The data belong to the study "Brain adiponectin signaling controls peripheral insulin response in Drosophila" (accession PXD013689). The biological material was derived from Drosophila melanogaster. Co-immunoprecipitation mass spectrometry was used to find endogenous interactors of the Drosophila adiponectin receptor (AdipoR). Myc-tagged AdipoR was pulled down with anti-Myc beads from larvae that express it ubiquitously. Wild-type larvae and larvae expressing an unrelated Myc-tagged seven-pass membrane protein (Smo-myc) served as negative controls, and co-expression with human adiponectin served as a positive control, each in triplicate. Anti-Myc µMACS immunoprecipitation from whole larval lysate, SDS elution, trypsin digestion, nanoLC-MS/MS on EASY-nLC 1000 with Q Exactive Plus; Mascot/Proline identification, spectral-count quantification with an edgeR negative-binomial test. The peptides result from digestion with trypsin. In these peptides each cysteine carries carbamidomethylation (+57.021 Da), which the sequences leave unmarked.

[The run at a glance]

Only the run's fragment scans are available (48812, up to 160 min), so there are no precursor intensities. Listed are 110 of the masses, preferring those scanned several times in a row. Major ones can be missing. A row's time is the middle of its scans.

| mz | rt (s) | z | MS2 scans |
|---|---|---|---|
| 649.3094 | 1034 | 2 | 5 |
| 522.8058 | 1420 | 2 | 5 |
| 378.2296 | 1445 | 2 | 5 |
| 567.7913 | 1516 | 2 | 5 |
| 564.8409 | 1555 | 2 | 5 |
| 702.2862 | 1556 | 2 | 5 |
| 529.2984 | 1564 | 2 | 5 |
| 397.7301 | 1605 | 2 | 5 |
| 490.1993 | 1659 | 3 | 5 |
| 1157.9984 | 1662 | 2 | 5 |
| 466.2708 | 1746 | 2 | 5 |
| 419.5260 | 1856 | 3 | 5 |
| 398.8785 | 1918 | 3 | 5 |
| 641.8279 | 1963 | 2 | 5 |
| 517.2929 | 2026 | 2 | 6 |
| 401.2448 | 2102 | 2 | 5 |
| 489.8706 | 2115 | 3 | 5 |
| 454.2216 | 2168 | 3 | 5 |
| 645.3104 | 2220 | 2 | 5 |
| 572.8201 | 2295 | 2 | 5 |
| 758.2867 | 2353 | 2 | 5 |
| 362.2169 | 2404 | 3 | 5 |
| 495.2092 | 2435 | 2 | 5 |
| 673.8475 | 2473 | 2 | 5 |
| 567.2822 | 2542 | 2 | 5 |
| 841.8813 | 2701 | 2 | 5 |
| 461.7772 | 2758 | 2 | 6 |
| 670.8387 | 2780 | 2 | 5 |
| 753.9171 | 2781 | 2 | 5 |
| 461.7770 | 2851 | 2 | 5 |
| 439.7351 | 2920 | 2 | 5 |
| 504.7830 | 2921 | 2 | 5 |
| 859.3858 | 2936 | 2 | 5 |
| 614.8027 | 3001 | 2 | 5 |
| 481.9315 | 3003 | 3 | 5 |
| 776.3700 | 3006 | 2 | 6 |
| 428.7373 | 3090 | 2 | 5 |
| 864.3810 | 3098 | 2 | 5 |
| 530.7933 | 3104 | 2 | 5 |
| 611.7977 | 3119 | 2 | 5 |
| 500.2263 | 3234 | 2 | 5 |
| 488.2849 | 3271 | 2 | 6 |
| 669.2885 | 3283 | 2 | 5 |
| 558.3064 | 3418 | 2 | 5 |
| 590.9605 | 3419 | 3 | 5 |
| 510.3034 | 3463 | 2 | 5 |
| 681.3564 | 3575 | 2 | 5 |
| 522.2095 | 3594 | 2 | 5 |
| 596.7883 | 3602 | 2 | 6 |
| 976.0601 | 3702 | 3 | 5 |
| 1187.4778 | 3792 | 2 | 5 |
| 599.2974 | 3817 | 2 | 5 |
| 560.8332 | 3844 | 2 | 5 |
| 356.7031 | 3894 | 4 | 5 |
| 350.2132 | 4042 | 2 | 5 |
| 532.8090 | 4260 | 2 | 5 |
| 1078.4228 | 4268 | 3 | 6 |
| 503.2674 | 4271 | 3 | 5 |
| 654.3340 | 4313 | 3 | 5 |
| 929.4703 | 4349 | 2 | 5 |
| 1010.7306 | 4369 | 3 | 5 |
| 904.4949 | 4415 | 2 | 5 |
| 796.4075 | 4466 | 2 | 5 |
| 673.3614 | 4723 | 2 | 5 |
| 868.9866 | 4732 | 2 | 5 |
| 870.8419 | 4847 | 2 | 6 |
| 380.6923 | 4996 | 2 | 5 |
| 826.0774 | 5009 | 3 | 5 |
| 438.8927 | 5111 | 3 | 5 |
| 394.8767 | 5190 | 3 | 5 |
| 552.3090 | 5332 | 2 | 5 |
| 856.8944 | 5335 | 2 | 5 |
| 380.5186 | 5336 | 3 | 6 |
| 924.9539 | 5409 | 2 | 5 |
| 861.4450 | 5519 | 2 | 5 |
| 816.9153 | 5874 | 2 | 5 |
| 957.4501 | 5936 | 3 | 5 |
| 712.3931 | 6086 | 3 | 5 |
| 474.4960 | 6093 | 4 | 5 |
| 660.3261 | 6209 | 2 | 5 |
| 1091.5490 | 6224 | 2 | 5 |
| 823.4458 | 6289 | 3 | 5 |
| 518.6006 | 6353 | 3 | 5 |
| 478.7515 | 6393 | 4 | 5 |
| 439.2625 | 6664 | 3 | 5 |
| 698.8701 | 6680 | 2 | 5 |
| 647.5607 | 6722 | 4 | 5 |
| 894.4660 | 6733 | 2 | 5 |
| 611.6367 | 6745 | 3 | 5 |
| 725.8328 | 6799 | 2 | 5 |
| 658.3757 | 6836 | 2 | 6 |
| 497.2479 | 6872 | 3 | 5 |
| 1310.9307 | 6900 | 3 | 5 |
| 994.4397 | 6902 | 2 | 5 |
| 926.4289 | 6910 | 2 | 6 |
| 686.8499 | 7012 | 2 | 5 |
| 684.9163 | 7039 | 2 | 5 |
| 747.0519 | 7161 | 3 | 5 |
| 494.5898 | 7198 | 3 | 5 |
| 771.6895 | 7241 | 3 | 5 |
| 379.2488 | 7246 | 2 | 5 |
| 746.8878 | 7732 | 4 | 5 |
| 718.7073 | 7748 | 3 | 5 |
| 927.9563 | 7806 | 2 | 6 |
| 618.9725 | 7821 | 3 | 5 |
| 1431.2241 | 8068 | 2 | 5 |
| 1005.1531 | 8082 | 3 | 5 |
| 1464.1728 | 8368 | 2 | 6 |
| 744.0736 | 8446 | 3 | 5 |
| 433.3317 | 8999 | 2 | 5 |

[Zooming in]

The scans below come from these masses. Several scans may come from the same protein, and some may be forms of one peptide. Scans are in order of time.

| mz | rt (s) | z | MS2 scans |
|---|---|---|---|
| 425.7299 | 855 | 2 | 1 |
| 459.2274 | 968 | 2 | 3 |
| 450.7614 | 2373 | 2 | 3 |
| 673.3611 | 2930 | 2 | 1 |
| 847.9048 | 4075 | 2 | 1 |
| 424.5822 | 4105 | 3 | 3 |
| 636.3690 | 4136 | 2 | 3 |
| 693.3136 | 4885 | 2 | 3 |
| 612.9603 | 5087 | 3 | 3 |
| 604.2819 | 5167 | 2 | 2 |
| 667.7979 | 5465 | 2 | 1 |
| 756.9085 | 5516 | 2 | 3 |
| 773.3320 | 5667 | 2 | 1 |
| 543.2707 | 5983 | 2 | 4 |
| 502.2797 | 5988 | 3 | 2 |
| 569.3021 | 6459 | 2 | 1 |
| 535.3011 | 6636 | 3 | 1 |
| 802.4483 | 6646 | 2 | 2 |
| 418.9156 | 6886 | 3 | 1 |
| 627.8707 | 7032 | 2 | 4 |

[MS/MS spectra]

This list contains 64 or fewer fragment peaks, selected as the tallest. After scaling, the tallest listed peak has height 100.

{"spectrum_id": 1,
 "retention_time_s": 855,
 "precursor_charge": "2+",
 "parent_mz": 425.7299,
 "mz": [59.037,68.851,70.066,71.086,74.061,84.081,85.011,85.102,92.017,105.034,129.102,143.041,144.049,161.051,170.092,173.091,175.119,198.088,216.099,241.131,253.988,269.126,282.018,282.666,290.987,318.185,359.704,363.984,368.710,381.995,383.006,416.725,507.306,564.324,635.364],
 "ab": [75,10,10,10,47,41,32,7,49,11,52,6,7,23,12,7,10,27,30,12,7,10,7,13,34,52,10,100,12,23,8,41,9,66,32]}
Peak assignments: 175.119 y1; 507.306 y4; 564.324 y5; 282.666 y5^2+; 635.364 y6; 318.185 y6^2+; 368.710 y7^2+; 216.099 b3; 359.704 y7-H2O^2+; 198.088 b3-H2O; 269.126 b4-H2O; 416.725 p-H2O^2+; 74.061 imm(T); 84.081 imm(K-NH3)
Proposed peptides:
1. GGTAGGKFR (90%)
Source protein: Large ribosomal subunit protein uL14 (RpL23, P48159)

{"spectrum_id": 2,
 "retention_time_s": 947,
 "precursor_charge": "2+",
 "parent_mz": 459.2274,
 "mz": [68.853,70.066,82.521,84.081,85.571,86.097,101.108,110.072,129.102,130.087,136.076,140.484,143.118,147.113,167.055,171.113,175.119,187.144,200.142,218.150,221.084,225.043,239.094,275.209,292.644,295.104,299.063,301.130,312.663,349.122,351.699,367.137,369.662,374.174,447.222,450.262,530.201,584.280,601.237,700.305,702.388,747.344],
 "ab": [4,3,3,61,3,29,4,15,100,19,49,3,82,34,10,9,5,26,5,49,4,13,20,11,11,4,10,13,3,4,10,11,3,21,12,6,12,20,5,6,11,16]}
Peak assignments: 147.113 y1; 218.150 y2; 447.222 y4; 584.280 y5; 292.644 y5^2+; 747.344 y6; 374.174 y6^2+; 171.113 b2; 700.305 b6; 129.102 y1-H2O; 130.087 y1-NH3; 200.142 y2-H2O; 143.118 a2; 301.130 internal YH; 367.137 internal HND; 530.201 internal YHND; 84.081 imm(K-NH3); 86.097 imm(L/I); 101.108 imm(K); 110.072 imm(H); 136.076 imm(Y)
Proposed peptides:
1. GIYHNDAK (99%)
Source protein: Arginine kinase 1 (Argk1, P48610)

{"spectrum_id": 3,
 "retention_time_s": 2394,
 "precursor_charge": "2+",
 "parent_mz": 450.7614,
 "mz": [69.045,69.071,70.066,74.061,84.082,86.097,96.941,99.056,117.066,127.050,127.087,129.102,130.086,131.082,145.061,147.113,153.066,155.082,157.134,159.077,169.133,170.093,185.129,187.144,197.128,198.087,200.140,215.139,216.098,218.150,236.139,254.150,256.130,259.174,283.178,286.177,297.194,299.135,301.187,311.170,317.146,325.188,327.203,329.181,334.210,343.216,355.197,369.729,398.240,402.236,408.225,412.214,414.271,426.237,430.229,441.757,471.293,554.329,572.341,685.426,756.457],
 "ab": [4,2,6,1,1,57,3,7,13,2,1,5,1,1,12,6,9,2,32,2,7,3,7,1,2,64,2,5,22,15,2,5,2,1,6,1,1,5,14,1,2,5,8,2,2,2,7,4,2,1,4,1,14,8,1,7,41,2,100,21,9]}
Peak assignments: 147.113 y1; 218.150 y2; 414.271 y4; 471.293 y5; 572.341 y6; 685.426 y7; 343.216 y7^2+; 756.457 y8; 145.061 b2; 216.098 b3; 329.181 b4; 430.229 b5; 129.102 y1-H2O; 130.086 y1-NH3; 200.140 y2-H2O; 554.329 y6-H2O; 334.210 y7-H2O^2+; 369.729 y8-H2O^2+; 127.050 b2-H2O; 198.087 b3-H2O; 311.170 b4-H2O; 117.066 a2; 301.187 a4; 402.236 a5; 441.757 p-H2O^2+; 127.087 internal GP-CO; 131.082 internal SA-CO; 155.082 internal GP; 157.134 internal AI-CO; 159.077 internal SA; 169.133 internal PV-CO; 185.129 internal AI; 187.144 internal IT-CO; 197.128 internal PV; 215.139 internal IT; 254.150 internal GPV; 256.130 internal TGP; 286.177 internal AIT; 325.188 internal GPVA; 355.197 internal TGPV; 70.066 imm(P); 74.061 imm(T); 84.082 imm(K-NH3); 86.097 imm(L/I)
Proposed peptides:
1. GSAITGPVAK (99%)
Source protein: Large ribosomal subunit protein uL14 (RpL23, P48159)

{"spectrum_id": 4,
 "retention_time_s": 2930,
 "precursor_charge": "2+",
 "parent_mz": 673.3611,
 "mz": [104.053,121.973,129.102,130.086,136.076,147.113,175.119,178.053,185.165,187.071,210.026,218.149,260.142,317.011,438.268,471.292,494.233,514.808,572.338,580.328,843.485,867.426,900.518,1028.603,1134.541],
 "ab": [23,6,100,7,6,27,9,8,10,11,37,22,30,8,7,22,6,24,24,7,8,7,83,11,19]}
Against scan 3, the neutral mass is about 445.20 Da heavier. Shared peaks include that scan's y1, y2, y5 and y6.
Peak assignments: 147.113 y1; 218.149 y2; 471.292 y5; 572.338 y6; 843.485 y9; 900.518 y10; 1028.603 y11; 514.808 y11^2+; 580.328 y12^2+; 187.071 b2; 129.102 y1-H2O; 130.086 y1-NH3; 260.142 internal MK; 104.053 imm(M)
Proposed peptides:
1. GEMKGSAITGPVAK (99%)
Source protein: Large ribosomal subunit protein uL14 (RpL23, P48159)

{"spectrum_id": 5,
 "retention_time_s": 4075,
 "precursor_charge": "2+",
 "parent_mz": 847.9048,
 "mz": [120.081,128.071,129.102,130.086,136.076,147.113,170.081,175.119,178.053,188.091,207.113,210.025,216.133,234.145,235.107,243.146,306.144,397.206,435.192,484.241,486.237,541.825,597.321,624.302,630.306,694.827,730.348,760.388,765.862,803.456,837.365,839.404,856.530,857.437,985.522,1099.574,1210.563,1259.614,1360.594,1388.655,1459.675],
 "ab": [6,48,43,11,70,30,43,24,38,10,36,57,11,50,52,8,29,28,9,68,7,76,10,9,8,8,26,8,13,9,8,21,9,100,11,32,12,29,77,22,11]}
Peak assignments: 147.113 y1; 234.145 y2; 397.206 y3; 484.241 y4; 597.321 y5; 760.388 y6; 857.437 y7; 985.522 y8; 1099.574 y9; 1259.614 y10; 630.306 y10^2+; 1388.655 y11; 694.827 y11^2+; 1459.675 y12; 730.348 y12^2+; 765.862 y13^2+; 235.107 b2; 306.144 b3; 435.192 b4; 837.365 b7; 1210.563 b10; 129.102 y1-H2O; 130.086 y1-NH3; 216.133 y2-H2O; 207.113 a2; 243.146 internal NK; 624.302 internal PYISY; 136.076 imm(Y)
Proposed peptides:
1. YAAECNKPYISYSK as its M+1 isotope (99%)
Source protein: LP16703p (CG7587-RA, D3DMY9)

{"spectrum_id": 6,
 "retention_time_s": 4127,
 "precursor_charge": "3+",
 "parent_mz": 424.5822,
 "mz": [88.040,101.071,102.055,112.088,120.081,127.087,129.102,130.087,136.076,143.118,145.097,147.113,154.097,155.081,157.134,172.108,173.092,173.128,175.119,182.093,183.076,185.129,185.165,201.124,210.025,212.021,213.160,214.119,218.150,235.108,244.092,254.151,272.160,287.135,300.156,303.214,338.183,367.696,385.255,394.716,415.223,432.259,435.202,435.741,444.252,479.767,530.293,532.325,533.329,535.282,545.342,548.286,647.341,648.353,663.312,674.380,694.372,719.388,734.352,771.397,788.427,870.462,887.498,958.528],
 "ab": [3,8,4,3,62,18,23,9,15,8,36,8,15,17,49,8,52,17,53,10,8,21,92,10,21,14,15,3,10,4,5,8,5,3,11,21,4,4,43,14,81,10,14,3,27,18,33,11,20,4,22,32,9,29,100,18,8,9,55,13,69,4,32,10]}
Peak assignments: 175.119 y1; 303.214 y2; 432.259 y3; 545.342 y4; 674.380 y5; 788.427 y6; 394.716 y6^2+; 887.498 y7; 444.252 y7^2+; 958.528 y8; 479.767 y8^2+; 530.293 y9^2+; 213.160 b2; 415.223 y3-NH3; 771.397 y6-NH3; 870.462 y7-NH3; 435.741 y7-NH3^2+; 185.165 a2; 254.151 internal VTA-H2O; 272.160 internal VTA; 102.055 imm(E); 112.088 imm(R-NH3)
Proposed peptides:
1. LVTAVNEIEKR (99%)
Source protein: Arginine kinase 1 (Argk1, P48610)

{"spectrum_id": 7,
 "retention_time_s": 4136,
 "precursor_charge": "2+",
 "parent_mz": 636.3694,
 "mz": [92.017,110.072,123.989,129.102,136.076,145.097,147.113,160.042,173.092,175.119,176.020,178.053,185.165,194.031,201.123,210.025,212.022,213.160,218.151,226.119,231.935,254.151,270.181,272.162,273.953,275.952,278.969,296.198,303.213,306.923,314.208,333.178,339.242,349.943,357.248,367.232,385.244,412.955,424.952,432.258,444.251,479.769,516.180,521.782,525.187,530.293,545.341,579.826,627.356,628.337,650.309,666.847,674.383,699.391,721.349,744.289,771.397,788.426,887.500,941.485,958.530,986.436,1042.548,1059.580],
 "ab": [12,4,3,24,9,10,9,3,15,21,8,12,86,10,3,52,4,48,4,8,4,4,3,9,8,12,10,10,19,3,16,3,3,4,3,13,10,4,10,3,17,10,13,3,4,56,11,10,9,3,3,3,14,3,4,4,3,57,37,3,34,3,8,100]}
Same neutral mass as scan 6, in a different charge state and at about the same time. Shared peaks include that scan's y4, y5, y6, y7, y7^2+, y8, y8^2+ and y9^2+.
Peak assignments: 175.119 y1; 303.213 y2; 432.258 y3; 545.341 y4; 674.383 y5; 788.426 y6; 887.500 y7; 444.251 y7^2+; 958.530 y8; 479.769 y8^2+; 1059.580 y9; 530.293 y9^2+; 579.826 y10^2+; 213.160 b2; 314.208 b3; 385.244 b4; 771.397 y6-NH3; 1042.548 y9-NH3; 521.782 y9-NH3^2+; 296.198 b3-H2O; 367.232 b4-H2O; 185.165 a2; 357.248 a4; 145.097 internal TA-CO; 173.092 internal TA; 201.123 internal VT; 254.151 internal VTA-H2O; 272.162 internal VTA
Proposed peptides:
1. LVTAVNEIEKR (99%)
Source protein: Arginine kinase 1 (Argk1, P48610)

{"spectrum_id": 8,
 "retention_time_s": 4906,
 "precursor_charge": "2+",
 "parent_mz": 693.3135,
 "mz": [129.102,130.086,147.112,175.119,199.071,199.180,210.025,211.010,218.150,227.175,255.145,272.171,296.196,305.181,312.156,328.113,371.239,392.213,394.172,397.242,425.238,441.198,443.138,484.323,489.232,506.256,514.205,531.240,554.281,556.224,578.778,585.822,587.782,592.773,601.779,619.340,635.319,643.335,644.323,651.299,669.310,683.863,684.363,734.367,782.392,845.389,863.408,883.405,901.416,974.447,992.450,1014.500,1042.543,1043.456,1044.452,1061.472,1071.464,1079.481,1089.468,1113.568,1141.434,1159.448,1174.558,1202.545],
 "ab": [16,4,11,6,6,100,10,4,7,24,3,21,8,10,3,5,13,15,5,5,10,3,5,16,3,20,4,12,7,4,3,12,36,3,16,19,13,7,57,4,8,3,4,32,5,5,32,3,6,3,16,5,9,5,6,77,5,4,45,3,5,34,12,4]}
Peak assignments: nothing assigned
Proposed peptides: unidentified

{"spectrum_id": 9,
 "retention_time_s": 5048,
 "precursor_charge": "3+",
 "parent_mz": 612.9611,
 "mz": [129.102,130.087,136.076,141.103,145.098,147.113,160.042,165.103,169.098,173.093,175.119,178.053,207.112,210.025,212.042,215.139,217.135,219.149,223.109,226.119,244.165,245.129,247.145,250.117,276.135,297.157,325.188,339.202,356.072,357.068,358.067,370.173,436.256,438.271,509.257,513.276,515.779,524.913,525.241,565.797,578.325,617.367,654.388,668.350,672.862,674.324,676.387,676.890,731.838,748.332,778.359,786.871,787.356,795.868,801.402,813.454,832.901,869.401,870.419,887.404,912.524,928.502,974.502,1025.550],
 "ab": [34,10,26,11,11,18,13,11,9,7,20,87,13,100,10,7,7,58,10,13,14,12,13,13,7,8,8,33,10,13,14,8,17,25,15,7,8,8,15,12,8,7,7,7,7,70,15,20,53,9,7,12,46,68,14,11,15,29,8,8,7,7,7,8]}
Peak assignments: 175.119 y1; 509.257 y8^2+; 565.797 y9^2+; 674.324 y11^2+; 731.838 y12^2+; 795.868 y13^2+; 869.401 y14^2+; 247.145 b2; 787.356 y13-NH3^2+; 219.149 a2
Proposed peptides:
1. VFQN[Deamidated]GCLLNEESNRR (99%)
Source protein: LP16703p (CG7587-RA, D3DMY9)

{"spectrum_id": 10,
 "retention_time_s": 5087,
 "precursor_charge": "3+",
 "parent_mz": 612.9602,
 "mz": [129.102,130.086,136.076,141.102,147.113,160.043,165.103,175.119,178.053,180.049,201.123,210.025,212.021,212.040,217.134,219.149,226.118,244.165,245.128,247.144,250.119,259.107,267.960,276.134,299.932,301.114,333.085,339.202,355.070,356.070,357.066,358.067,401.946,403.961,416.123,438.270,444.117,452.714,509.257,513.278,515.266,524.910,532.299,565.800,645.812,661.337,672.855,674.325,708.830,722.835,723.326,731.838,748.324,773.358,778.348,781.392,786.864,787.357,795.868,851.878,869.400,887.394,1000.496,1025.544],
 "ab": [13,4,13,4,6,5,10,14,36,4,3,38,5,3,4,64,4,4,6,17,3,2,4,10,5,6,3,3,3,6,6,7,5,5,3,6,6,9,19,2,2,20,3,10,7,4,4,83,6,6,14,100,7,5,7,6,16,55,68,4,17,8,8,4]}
Same precursor as scan 9. Recurring here: that scan's b2, y1, y8^2+, y9^2+, y11^2+, y12^2+, y13^2+ and y14^2+.
Peak assignments: 175.119 y1; 532.299 y4; 661.337 y5; 452.714 y7^2+; 509.257 y8^2+; 565.800 y9^2+; 645.812 y10^2+; 674.325 y11^2+; 731.838 y12^2+; 795.868 y13^2+; 869.400 y14^2+; 247.144 b2; 515.266 y4-NH3; 773.358 y6-NH3; 887.394 y7-NH3; 722.835 y12-H2O^2+; 723.326 y12-NH3^2+; 786.864 y13-H2O^2+; 787.357 y13-NH3^2+; 219.149 a2; 276.134 internal FQ; 301.114 internal QN[Deamidated]G; 333.085 internal N[Deamidated]GC
Proposed peptides:
1. VFQN[Deamidated]GCLLNEESNRR (99%)
Source protein: LP16703p (CG7587-RA, D3DMY9)

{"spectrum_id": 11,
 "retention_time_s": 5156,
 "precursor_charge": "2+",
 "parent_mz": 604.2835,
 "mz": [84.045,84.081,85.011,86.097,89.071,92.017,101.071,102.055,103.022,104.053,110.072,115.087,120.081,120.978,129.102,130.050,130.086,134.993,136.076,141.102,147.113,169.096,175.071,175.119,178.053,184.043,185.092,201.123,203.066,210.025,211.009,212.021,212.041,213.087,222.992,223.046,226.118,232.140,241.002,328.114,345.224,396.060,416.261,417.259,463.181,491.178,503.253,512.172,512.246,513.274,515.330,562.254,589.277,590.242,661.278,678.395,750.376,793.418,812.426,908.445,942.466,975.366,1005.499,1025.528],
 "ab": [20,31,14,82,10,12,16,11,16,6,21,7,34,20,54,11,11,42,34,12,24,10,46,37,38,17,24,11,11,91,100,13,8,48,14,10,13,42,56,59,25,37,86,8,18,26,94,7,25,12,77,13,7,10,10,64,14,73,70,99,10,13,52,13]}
Peak assignments: 175.119 y1; 232.140 y2; 345.224 y3; 416.261 y4; 515.330 y5; 678.395 y6; 793.418 y7; 908.445 y8; 1005.499 y9; 503.253 y9^2+; 203.066 b2; 175.071 a2; 185.092 internal SP; 213.087 internal PD; 328.114 internal PDD; 491.178 internal PDDY; 590.242 internal PDDYV; 661.278 internal PDDYVA; 86.097 imm(L/I); 136.076 imm(Y)
Proposed peptides:
1. DSPDDYVAIGR (99%)
Source protein: IP01824p (Tsp42Ek, A1Z6U3)

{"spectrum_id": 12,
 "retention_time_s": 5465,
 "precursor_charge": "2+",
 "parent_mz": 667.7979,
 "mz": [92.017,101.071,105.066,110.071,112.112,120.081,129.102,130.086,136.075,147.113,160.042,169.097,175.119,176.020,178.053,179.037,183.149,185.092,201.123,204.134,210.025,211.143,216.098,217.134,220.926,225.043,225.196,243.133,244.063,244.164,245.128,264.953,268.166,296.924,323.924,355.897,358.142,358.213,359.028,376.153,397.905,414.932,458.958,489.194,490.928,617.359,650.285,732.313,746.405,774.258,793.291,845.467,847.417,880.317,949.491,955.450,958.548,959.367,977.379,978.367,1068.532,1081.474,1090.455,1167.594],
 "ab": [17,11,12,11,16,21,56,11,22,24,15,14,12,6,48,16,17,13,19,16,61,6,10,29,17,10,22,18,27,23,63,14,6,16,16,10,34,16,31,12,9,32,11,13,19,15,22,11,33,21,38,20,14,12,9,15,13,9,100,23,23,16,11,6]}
Peak assignments: 147.113 y1; 204.134 y2; 793.291 y7; 977.379 y9; 489.194 y9^2+; 1090.455 y10; 245.128 b2; 358.213 b3; 129.102 y1-H2O; 130.086 y1-NH3; 959.367 y9-H2O; 217.134 a2; 120.081 imm(F)
Proposed peptides:
1. FPIPSPCGCN[Deamidated]GK (95%)
Source protein: LP16703p (CG7587-RA, D3DMY9)

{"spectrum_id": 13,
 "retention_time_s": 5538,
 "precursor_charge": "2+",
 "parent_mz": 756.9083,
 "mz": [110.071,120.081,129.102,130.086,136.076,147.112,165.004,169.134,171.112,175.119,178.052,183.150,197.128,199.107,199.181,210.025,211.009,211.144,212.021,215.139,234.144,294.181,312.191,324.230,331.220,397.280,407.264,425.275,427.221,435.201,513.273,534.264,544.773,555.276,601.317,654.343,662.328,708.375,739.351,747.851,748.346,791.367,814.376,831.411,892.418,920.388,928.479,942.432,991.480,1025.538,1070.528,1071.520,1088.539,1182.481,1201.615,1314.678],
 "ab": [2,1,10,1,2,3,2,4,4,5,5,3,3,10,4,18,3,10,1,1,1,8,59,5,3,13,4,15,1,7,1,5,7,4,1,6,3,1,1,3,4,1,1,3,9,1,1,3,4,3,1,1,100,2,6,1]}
Peak assignments: 147.112 y1; 435.201 y3; 534.264 y4; 662.328 y5; 791.367 y6; 892.418 y7; 991.480 y8; 1088.539 y9; 544.773 y9^2+; 1201.615 y10; 601.317 y10^2+; 199.107 b2; 312.191 b3; 425.275 b4; 129.102 y1-H2O; 130.086 y1-NH3; 1070.528 y9-H2O; 1071.520 y9-NH3; 294.181 b3-H2O; 407.264 b4-H2O; 171.112 a2; 397.280 a4; 169.134 internal PV-CO; 183.150 internal PL-CO; 197.128 internal PV; 211.144 internal PL; 324.230 internal PLI; 427.221 internal PVTE; 555.276 internal PVTEQ; 654.343 internal PVTEQV
Proposed peptides:
1. TPLIPVTEQVCQK (99%)
Source protein: LP16703p (CG7587-RA, D3DMY9)

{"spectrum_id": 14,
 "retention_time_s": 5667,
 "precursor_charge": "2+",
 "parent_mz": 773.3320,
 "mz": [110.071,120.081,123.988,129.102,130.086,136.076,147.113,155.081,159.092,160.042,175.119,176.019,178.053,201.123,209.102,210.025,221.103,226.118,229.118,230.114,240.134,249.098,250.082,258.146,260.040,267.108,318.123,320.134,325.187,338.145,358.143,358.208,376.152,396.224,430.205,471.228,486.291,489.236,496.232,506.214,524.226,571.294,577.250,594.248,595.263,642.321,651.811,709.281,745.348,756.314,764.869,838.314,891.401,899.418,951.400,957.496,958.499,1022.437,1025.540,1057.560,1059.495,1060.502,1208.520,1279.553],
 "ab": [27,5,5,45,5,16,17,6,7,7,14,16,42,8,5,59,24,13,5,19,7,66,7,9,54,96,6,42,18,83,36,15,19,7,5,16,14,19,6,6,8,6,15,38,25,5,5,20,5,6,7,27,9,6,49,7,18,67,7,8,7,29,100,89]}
Peak assignments: 175.119 y1; 594.248 y4; 709.281 y5; 838.314 y6; 951.400 y7; 1022.437 y8; 1208.520 y9; 1279.553 y10; 267.108 b2; 338.145 b3; 524.226 b4; 595.263 b5; 318.123 y2-NH3; 249.098 b2-H2O; 320.134 b3-H2O; 506.214 b4-H2O; 577.250 b5-H2O; 496.232 a4; 209.102 internal HA; 110.071 imm(H); 159.092 imm(W)
Proposed peptides:
1. EHAWALEDCVCR (99%)
Source protein: LP16703p (CG7587-RA, D3DMY9)

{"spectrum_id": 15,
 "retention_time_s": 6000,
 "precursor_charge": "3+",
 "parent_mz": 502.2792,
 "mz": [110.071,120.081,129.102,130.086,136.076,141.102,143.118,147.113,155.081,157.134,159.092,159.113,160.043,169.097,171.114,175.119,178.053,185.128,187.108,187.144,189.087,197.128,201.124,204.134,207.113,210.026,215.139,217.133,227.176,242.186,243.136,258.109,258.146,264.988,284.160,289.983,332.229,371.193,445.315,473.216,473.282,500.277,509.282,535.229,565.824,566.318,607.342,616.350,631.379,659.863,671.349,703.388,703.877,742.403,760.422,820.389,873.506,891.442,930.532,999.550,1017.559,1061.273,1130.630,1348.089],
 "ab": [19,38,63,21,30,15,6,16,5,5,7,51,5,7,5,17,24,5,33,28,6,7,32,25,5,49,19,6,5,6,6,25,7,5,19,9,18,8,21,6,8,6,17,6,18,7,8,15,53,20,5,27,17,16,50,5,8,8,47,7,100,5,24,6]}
Peak assignments: 147.113 y1; 204.134 y2; 332.229 y3; 445.315 y4; 631.379 y6; 760.422 y7; 873.506 y8; 930.532 y9; 1017.559 y10; 509.282 y10^2+; 565.824 y11^2+; 616.350 y12^2+; 659.863 y13^2+; 703.388 y14^2+; 187.108 b2; 129.102 y1-H2O; 130.086 y1-NH3; 742.403 y7-H2O; 999.550 y10-H2O; 500.277 y10-H2O^2+; 607.342 y12-H2O^2+; 169.097 b2-H2O; 671.349 b14-NH3^2+; 159.113 a2; 143.118 internal GL-CO; 171.114 internal GL; 187.144 internal TL-CO; 189.087 internal ST; 197.128 internal TL-H2O; 201.124 internal LS; 215.139 internal TL; 242.186 internal LK; 243.136 internal LE; 258.146 internal LSG
Proposed peptides:
1. VSSTLSGLEGELKGK (99%)
Source protein: Arginine kinase 1 (Argk1, P48610)

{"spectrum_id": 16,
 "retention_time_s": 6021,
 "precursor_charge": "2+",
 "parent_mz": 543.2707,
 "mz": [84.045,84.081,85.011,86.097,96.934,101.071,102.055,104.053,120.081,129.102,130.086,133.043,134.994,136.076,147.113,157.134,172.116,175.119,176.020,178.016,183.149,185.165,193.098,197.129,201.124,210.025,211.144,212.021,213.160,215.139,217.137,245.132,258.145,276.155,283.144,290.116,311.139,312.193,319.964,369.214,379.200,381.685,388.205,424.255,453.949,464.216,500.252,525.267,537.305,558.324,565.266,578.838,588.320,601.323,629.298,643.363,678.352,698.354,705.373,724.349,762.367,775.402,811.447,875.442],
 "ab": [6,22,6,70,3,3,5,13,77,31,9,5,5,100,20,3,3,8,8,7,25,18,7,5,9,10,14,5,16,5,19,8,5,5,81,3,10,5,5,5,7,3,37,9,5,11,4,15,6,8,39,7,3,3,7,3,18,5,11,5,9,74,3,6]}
Peak assignments: 147.113 y1; 276.155 y2; 464.216 y4; 565.266 y5; 678.352 y6; 775.402 y7; 388.205 y7^2+; 311.139 b2; 129.102 y1-H2O; 130.086 y1-NH3; 258.145 y2-H2O; 379.200 y7-H2O^2+; 283.144 a2; 183.149 internal PL-CO; 197.129 internal LT-H2O; 211.144 internal PL; 215.139 internal LT; 290.116 internal TGM; 312.193 internal PLT; 369.214 internal PLTG; 500.252 internal PLTGM; 629.298 internal PLTGME; 84.045 imm(E-H2O); 84.081 imm(K-NH3); 86.097 imm(L/I); 102.055 imm(E); 104.053 imm(M); 120.081 imm(F); 136.076 imm(Y)
Proposed peptides:
1. FYPLTGMEK (99%)
Source protein: Arginine kinase 1 (Argk1, P48610)

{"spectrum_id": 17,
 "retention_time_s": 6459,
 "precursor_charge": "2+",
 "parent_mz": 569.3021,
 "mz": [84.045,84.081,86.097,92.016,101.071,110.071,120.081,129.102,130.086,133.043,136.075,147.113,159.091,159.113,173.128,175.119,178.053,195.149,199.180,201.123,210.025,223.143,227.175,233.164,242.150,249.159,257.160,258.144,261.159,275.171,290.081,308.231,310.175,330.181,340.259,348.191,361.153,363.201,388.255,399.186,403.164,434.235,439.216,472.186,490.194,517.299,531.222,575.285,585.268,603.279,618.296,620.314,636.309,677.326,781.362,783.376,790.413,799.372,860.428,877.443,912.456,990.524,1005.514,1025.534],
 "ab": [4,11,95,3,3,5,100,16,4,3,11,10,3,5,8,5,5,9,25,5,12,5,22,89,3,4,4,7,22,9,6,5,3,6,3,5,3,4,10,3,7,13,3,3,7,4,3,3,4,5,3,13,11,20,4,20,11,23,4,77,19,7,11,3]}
Peak assignments: 147.113 y1; 275.171 y2; 388.255 y3; 517.299 y4; 677.326 y5; 790.413 y6; 877.443 y7; 990.524 y8; 261.159 b2; 348.191 b3; 129.102 y1-H2O; 130.086 y1-NH3; 257.160 y2-H2O; 258.144 y2-NH3; 330.181 b3-H2O; 233.164 a2; 173.128 internal LS-CO; 201.123 internal LS; 242.150 internal LQ; 290.081 internal CE; 361.153 internal SLC; 403.164 internal LCE; 490.194 internal SLCE; 531.222 internal CELQ; 84.045 imm(E-H2O); 84.081 imm(K-NH3); 86.097 imm(L/I); 101.071 imm(Q); 120.081 imm(F); 133.043 imm(C(cam))
Proposed peptides:
1. FLSLCELQK (99%)
Source protein: LP16703p (CG7587-RA, D3DMY9)

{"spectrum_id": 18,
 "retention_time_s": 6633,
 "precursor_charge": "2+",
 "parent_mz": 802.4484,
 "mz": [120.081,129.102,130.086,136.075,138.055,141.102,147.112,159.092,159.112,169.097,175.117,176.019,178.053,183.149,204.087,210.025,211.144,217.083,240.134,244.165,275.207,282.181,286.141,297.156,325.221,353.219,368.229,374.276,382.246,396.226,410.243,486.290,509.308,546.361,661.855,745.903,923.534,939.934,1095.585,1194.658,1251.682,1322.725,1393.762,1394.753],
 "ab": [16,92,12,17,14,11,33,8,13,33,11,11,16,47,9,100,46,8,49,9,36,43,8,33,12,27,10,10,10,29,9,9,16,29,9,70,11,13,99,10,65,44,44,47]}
Peak assignments: 147.112 y1; 275.207 y2; 374.276 y3; 546.361 y5; 923.534 y8; 1095.585 y10; 1194.658 y11; 1251.682 y12; 1322.725 y13; 661.855 y13^2+; 1393.762 y14; 745.903 y15^2+; 211.144 b2; 282.181 b3; 353.219 b4; 410.243 b5; 509.308 b6; 129.102 y1-H2O; 130.086 y1-NH3; 183.149 a2; 325.221 a4; 382.246 a5; 141.102 internal PA-CO; 169.097 internal PA; 240.134 internal PAA; 297.156 internal PAAG; 396.226 internal PAAGV; 120.081 imm(F)
Proposed peptides:
1. LPAAGVGDMFVATVKK (99%)
Source protein: Large ribosomal subunit protein uL14 (RpL23, P48159)

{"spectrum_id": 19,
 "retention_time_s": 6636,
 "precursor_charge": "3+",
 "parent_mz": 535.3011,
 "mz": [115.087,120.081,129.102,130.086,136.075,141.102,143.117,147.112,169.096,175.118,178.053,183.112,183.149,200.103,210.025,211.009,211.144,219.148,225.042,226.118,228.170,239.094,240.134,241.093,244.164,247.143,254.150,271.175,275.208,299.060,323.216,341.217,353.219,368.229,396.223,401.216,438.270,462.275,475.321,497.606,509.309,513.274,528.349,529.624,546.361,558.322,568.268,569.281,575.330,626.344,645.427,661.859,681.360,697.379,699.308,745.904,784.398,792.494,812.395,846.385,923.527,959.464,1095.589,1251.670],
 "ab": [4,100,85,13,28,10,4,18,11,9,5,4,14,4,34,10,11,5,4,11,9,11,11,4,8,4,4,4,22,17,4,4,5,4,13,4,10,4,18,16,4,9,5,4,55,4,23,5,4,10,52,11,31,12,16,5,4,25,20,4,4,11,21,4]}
The same neutral mass as scan 18, at another charge and at about the same time. Shared peaks include that scan's y1, y2, y5, y8, y10, y12, y13^2+ and y15^2+.
Peak assignments: 147.112 y1; 275.208 y2; 475.321 y4; 546.361 y5; 645.427 y6; 323.216 y6^2+; 792.494 y7; 923.527 y8; 462.275 y8^2+; 1095.589 y10; 1251.670 y12; 626.344 y12^2+; 661.859 y13^2+; 697.379 y14^2+; 745.904 y15^2+; 497.606 y15^3+; 211.144 b2; 353.219 b4; 509.309 b6; 681.360 b8; 812.395 b9; 959.464 b10; 129.102 y1-H2O; 130.086 y1-NH3; 528.349 y5-H2O; 183.149 a2; 784.398 a9; 529.624 p-NH3^3+; 141.102 internal PA-CO; 169.096 internal PA; 200.103 internal AAG; 219.148 internal FV-CO; 228.170 internal VK; 240.134 internal PAA; 247.143 internal FV; 396.223 internal PAAGV; 120.081 imm(F)
Proposed peptides:
1. LPAAGVGDMFVATVKK (99%)
Source protein: Large ribosomal subunit protein uL14 (RpL23, P48159)

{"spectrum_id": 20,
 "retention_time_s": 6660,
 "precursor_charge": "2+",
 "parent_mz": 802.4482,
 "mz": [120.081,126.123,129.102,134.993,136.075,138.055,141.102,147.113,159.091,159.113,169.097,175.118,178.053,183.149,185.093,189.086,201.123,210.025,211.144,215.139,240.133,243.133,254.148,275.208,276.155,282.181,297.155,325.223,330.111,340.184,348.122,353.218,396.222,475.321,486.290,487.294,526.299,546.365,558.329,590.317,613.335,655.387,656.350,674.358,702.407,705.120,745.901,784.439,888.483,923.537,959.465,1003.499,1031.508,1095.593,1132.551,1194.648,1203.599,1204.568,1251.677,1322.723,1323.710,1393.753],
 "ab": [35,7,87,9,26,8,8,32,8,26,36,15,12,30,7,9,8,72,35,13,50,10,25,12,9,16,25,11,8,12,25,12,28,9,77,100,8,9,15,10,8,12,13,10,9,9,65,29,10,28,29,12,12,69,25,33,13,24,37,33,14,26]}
Same neutral mass as scan 19, at another charge and at about the same time. Recurring here: scan 19's y1, y2, y4, y5, y8, y10, y12 and y15^2+.
Peak assignments: 147.113 y1; 275.208 y2; 475.321 y4; 546.365 y5; 923.537 y8; 1095.593 y10; 1194.648 y11; 1251.677 y12; 1322.723 y13; 1393.753 y14; 745.901 y15^2+; 211.144 b2; 282.181 b3; 353.218 b4; 959.465 b10; 129.102 y1-H2O; 183.149 a2; 325.223 a4; 240.133 internal PAA; 297.155 internal PAAG; 396.222 internal PAAGV; 120.081 imm(F)
Proposed peptides:
1. LPAAGVGDMFVATVKK (99%)
Source protein: Large ribosomal subunit protein uL14 (RpL23, P48159)

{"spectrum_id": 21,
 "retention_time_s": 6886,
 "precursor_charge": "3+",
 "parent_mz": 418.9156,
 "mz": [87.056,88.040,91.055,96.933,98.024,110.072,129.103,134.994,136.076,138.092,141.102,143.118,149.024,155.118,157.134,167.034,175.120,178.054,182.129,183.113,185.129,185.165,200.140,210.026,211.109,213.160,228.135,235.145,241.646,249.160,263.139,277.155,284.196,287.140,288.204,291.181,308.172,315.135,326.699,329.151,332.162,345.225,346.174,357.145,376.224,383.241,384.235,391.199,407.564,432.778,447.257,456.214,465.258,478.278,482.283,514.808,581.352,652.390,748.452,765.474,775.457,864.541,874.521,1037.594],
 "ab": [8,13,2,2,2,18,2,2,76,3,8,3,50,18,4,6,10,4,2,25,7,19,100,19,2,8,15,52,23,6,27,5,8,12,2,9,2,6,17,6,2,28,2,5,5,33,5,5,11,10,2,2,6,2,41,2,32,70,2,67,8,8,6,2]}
Peak assignments: 175.120 y1; 288.204 y2; 345.225 y3; 482.283 y4; 241.646 y4^2+; 581.352 y5; 291.181 y5^2+; 652.390 y6; 326.699 y6^2+; 765.474 y7; 383.241 y7^2+; 864.541 y8; 432.778 y8^2+; 228.135 b2; 391.199 b3; 465.258 y4-NH3; 748.452 y7-NH3; 211.109 b2-NH3; 87.056 a1; 200.140 a2; 157.134 internal IA-CO; 185.129 internal IA; 185.165 internal VI-CO; 213.160 internal VI; 235.145 internal YV-CO; 249.160 internal LY-CO; 263.139 internal YV; 277.155 internal LY; 284.196 internal VIA; 308.172 internal AVH; 376.224 internal LYV; 110.072 imm(H); 136.076 imm(Y)
Proposed peptides:
1. NLYVIAVHGIR (99%)
Source protein: Large ribosomal subunit protein uL14 (RpL23, P48159)

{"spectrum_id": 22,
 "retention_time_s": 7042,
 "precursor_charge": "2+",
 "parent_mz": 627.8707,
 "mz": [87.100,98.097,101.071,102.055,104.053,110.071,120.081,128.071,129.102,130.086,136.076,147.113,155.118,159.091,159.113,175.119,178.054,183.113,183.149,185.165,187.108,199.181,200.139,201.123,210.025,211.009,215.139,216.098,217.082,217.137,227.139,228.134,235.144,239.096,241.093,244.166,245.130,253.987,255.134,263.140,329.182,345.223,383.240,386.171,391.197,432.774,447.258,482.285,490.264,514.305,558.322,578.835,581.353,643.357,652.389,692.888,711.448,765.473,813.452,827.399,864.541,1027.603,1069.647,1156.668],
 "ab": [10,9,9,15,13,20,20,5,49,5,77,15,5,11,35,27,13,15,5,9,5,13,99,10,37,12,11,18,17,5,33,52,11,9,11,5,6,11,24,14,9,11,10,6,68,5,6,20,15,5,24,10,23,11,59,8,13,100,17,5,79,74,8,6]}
Same neutral mass as scan 21, in a different charge state, but 3 min later. Recurring here: that scan's y3, y4, y5, y6, y7, y7^2+, y8 and y8^2+.
Peak assignments: 175.119 y1; 345.223 y3; 482.285 y4; 581.353 y5; 652.389 y6; 765.473 y7; 383.240 y7^2+; 864.541 y8; 432.774 y8^2+; 1027.603 y9; 514.305 y9^2+; 228.134 b2; 391.197 b3; 490.264 b4; 200.139 a2; 235.144 internal YV-CO; 263.140 internal YV; 447.258 internal YVIA; 110.071 imm(H); 136.076 imm(Y)
Proposed peptides:
1. NLYVIAVHGIR (99%)
Source protein: Large ribosomal subunit protein uL14 (RpL23, P48159)

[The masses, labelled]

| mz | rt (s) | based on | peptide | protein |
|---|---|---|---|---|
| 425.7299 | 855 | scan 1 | GGTAGGKFR | RpL23 |
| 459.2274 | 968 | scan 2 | GIYHNDAK | Argk1 |
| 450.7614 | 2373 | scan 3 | GSAITGPVAK | RpL23 |
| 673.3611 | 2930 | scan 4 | GEMKGSAITGPVAK | RpL23 |
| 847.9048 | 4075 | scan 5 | YAAECNKPYISYSK as its M+1 isotope | LP16703p (D3DMY9) |
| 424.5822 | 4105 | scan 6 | LVTAVNEIEKR | Argk1 |
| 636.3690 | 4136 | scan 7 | LVTAVNEIEKR | Argk1 |
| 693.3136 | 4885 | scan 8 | no label | - |
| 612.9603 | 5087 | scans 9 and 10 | VFQN[Deamidated]GCLLNEESNRR | LP16703p (D3DMY9) |
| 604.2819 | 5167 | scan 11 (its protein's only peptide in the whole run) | DSPDDYVAIGR | Tsp42Ek (rests on one peptide) |
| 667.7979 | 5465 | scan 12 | FPIPSPCGCN[Deamidated]GK | LP16703p (D3DMY9) |
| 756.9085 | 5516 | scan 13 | TPLIPVTEQVCQK | LP16703p (D3DMY9) |
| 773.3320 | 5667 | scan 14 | EHAWALEDCVCR | LP16703p (D3DMY9) |
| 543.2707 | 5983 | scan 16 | FYPLTGMEK | Argk1 |
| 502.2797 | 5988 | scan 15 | VSSTLSGLEGELKGK | Argk1 |
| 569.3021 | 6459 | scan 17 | FLSLCELQK | LP16703p (D3DMY9) |
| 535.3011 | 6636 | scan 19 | LPAAGVGDMFVATVKK | RpL23 |
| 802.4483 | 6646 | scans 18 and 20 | LPAAGVGDMFVATVKK | RpL23 |
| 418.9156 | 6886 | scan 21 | NLYVIAVHGIR | RpL23 |
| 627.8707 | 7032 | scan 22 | NLYVIAVHGIR | RpL23 |

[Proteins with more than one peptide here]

- Scans 1, 3, 4, 18, 19, 20, 21 and 22: 5 peptides of Large ribosomal subunit protein uL14 (RpL23, P48159). These scans cover residues 7-15, 36-46, 52-67 and 110-123 of its 140 residues.
- Scans 2, 6, 7, 15 and 16: 4 peptides of Arginine kinase 1 (Argk1, P48610). These scans cover residues 152-175, 209-216 and 246-256 of its 356 residues.
- Scans 5, 9, 10, 12, 13, 14 and 17: 6 peptides of LP16703p (CG7587-RA, D3DMY9). These scans cover residues 45-71, 77-89, 105-116 and 125-147 of its 148 residues.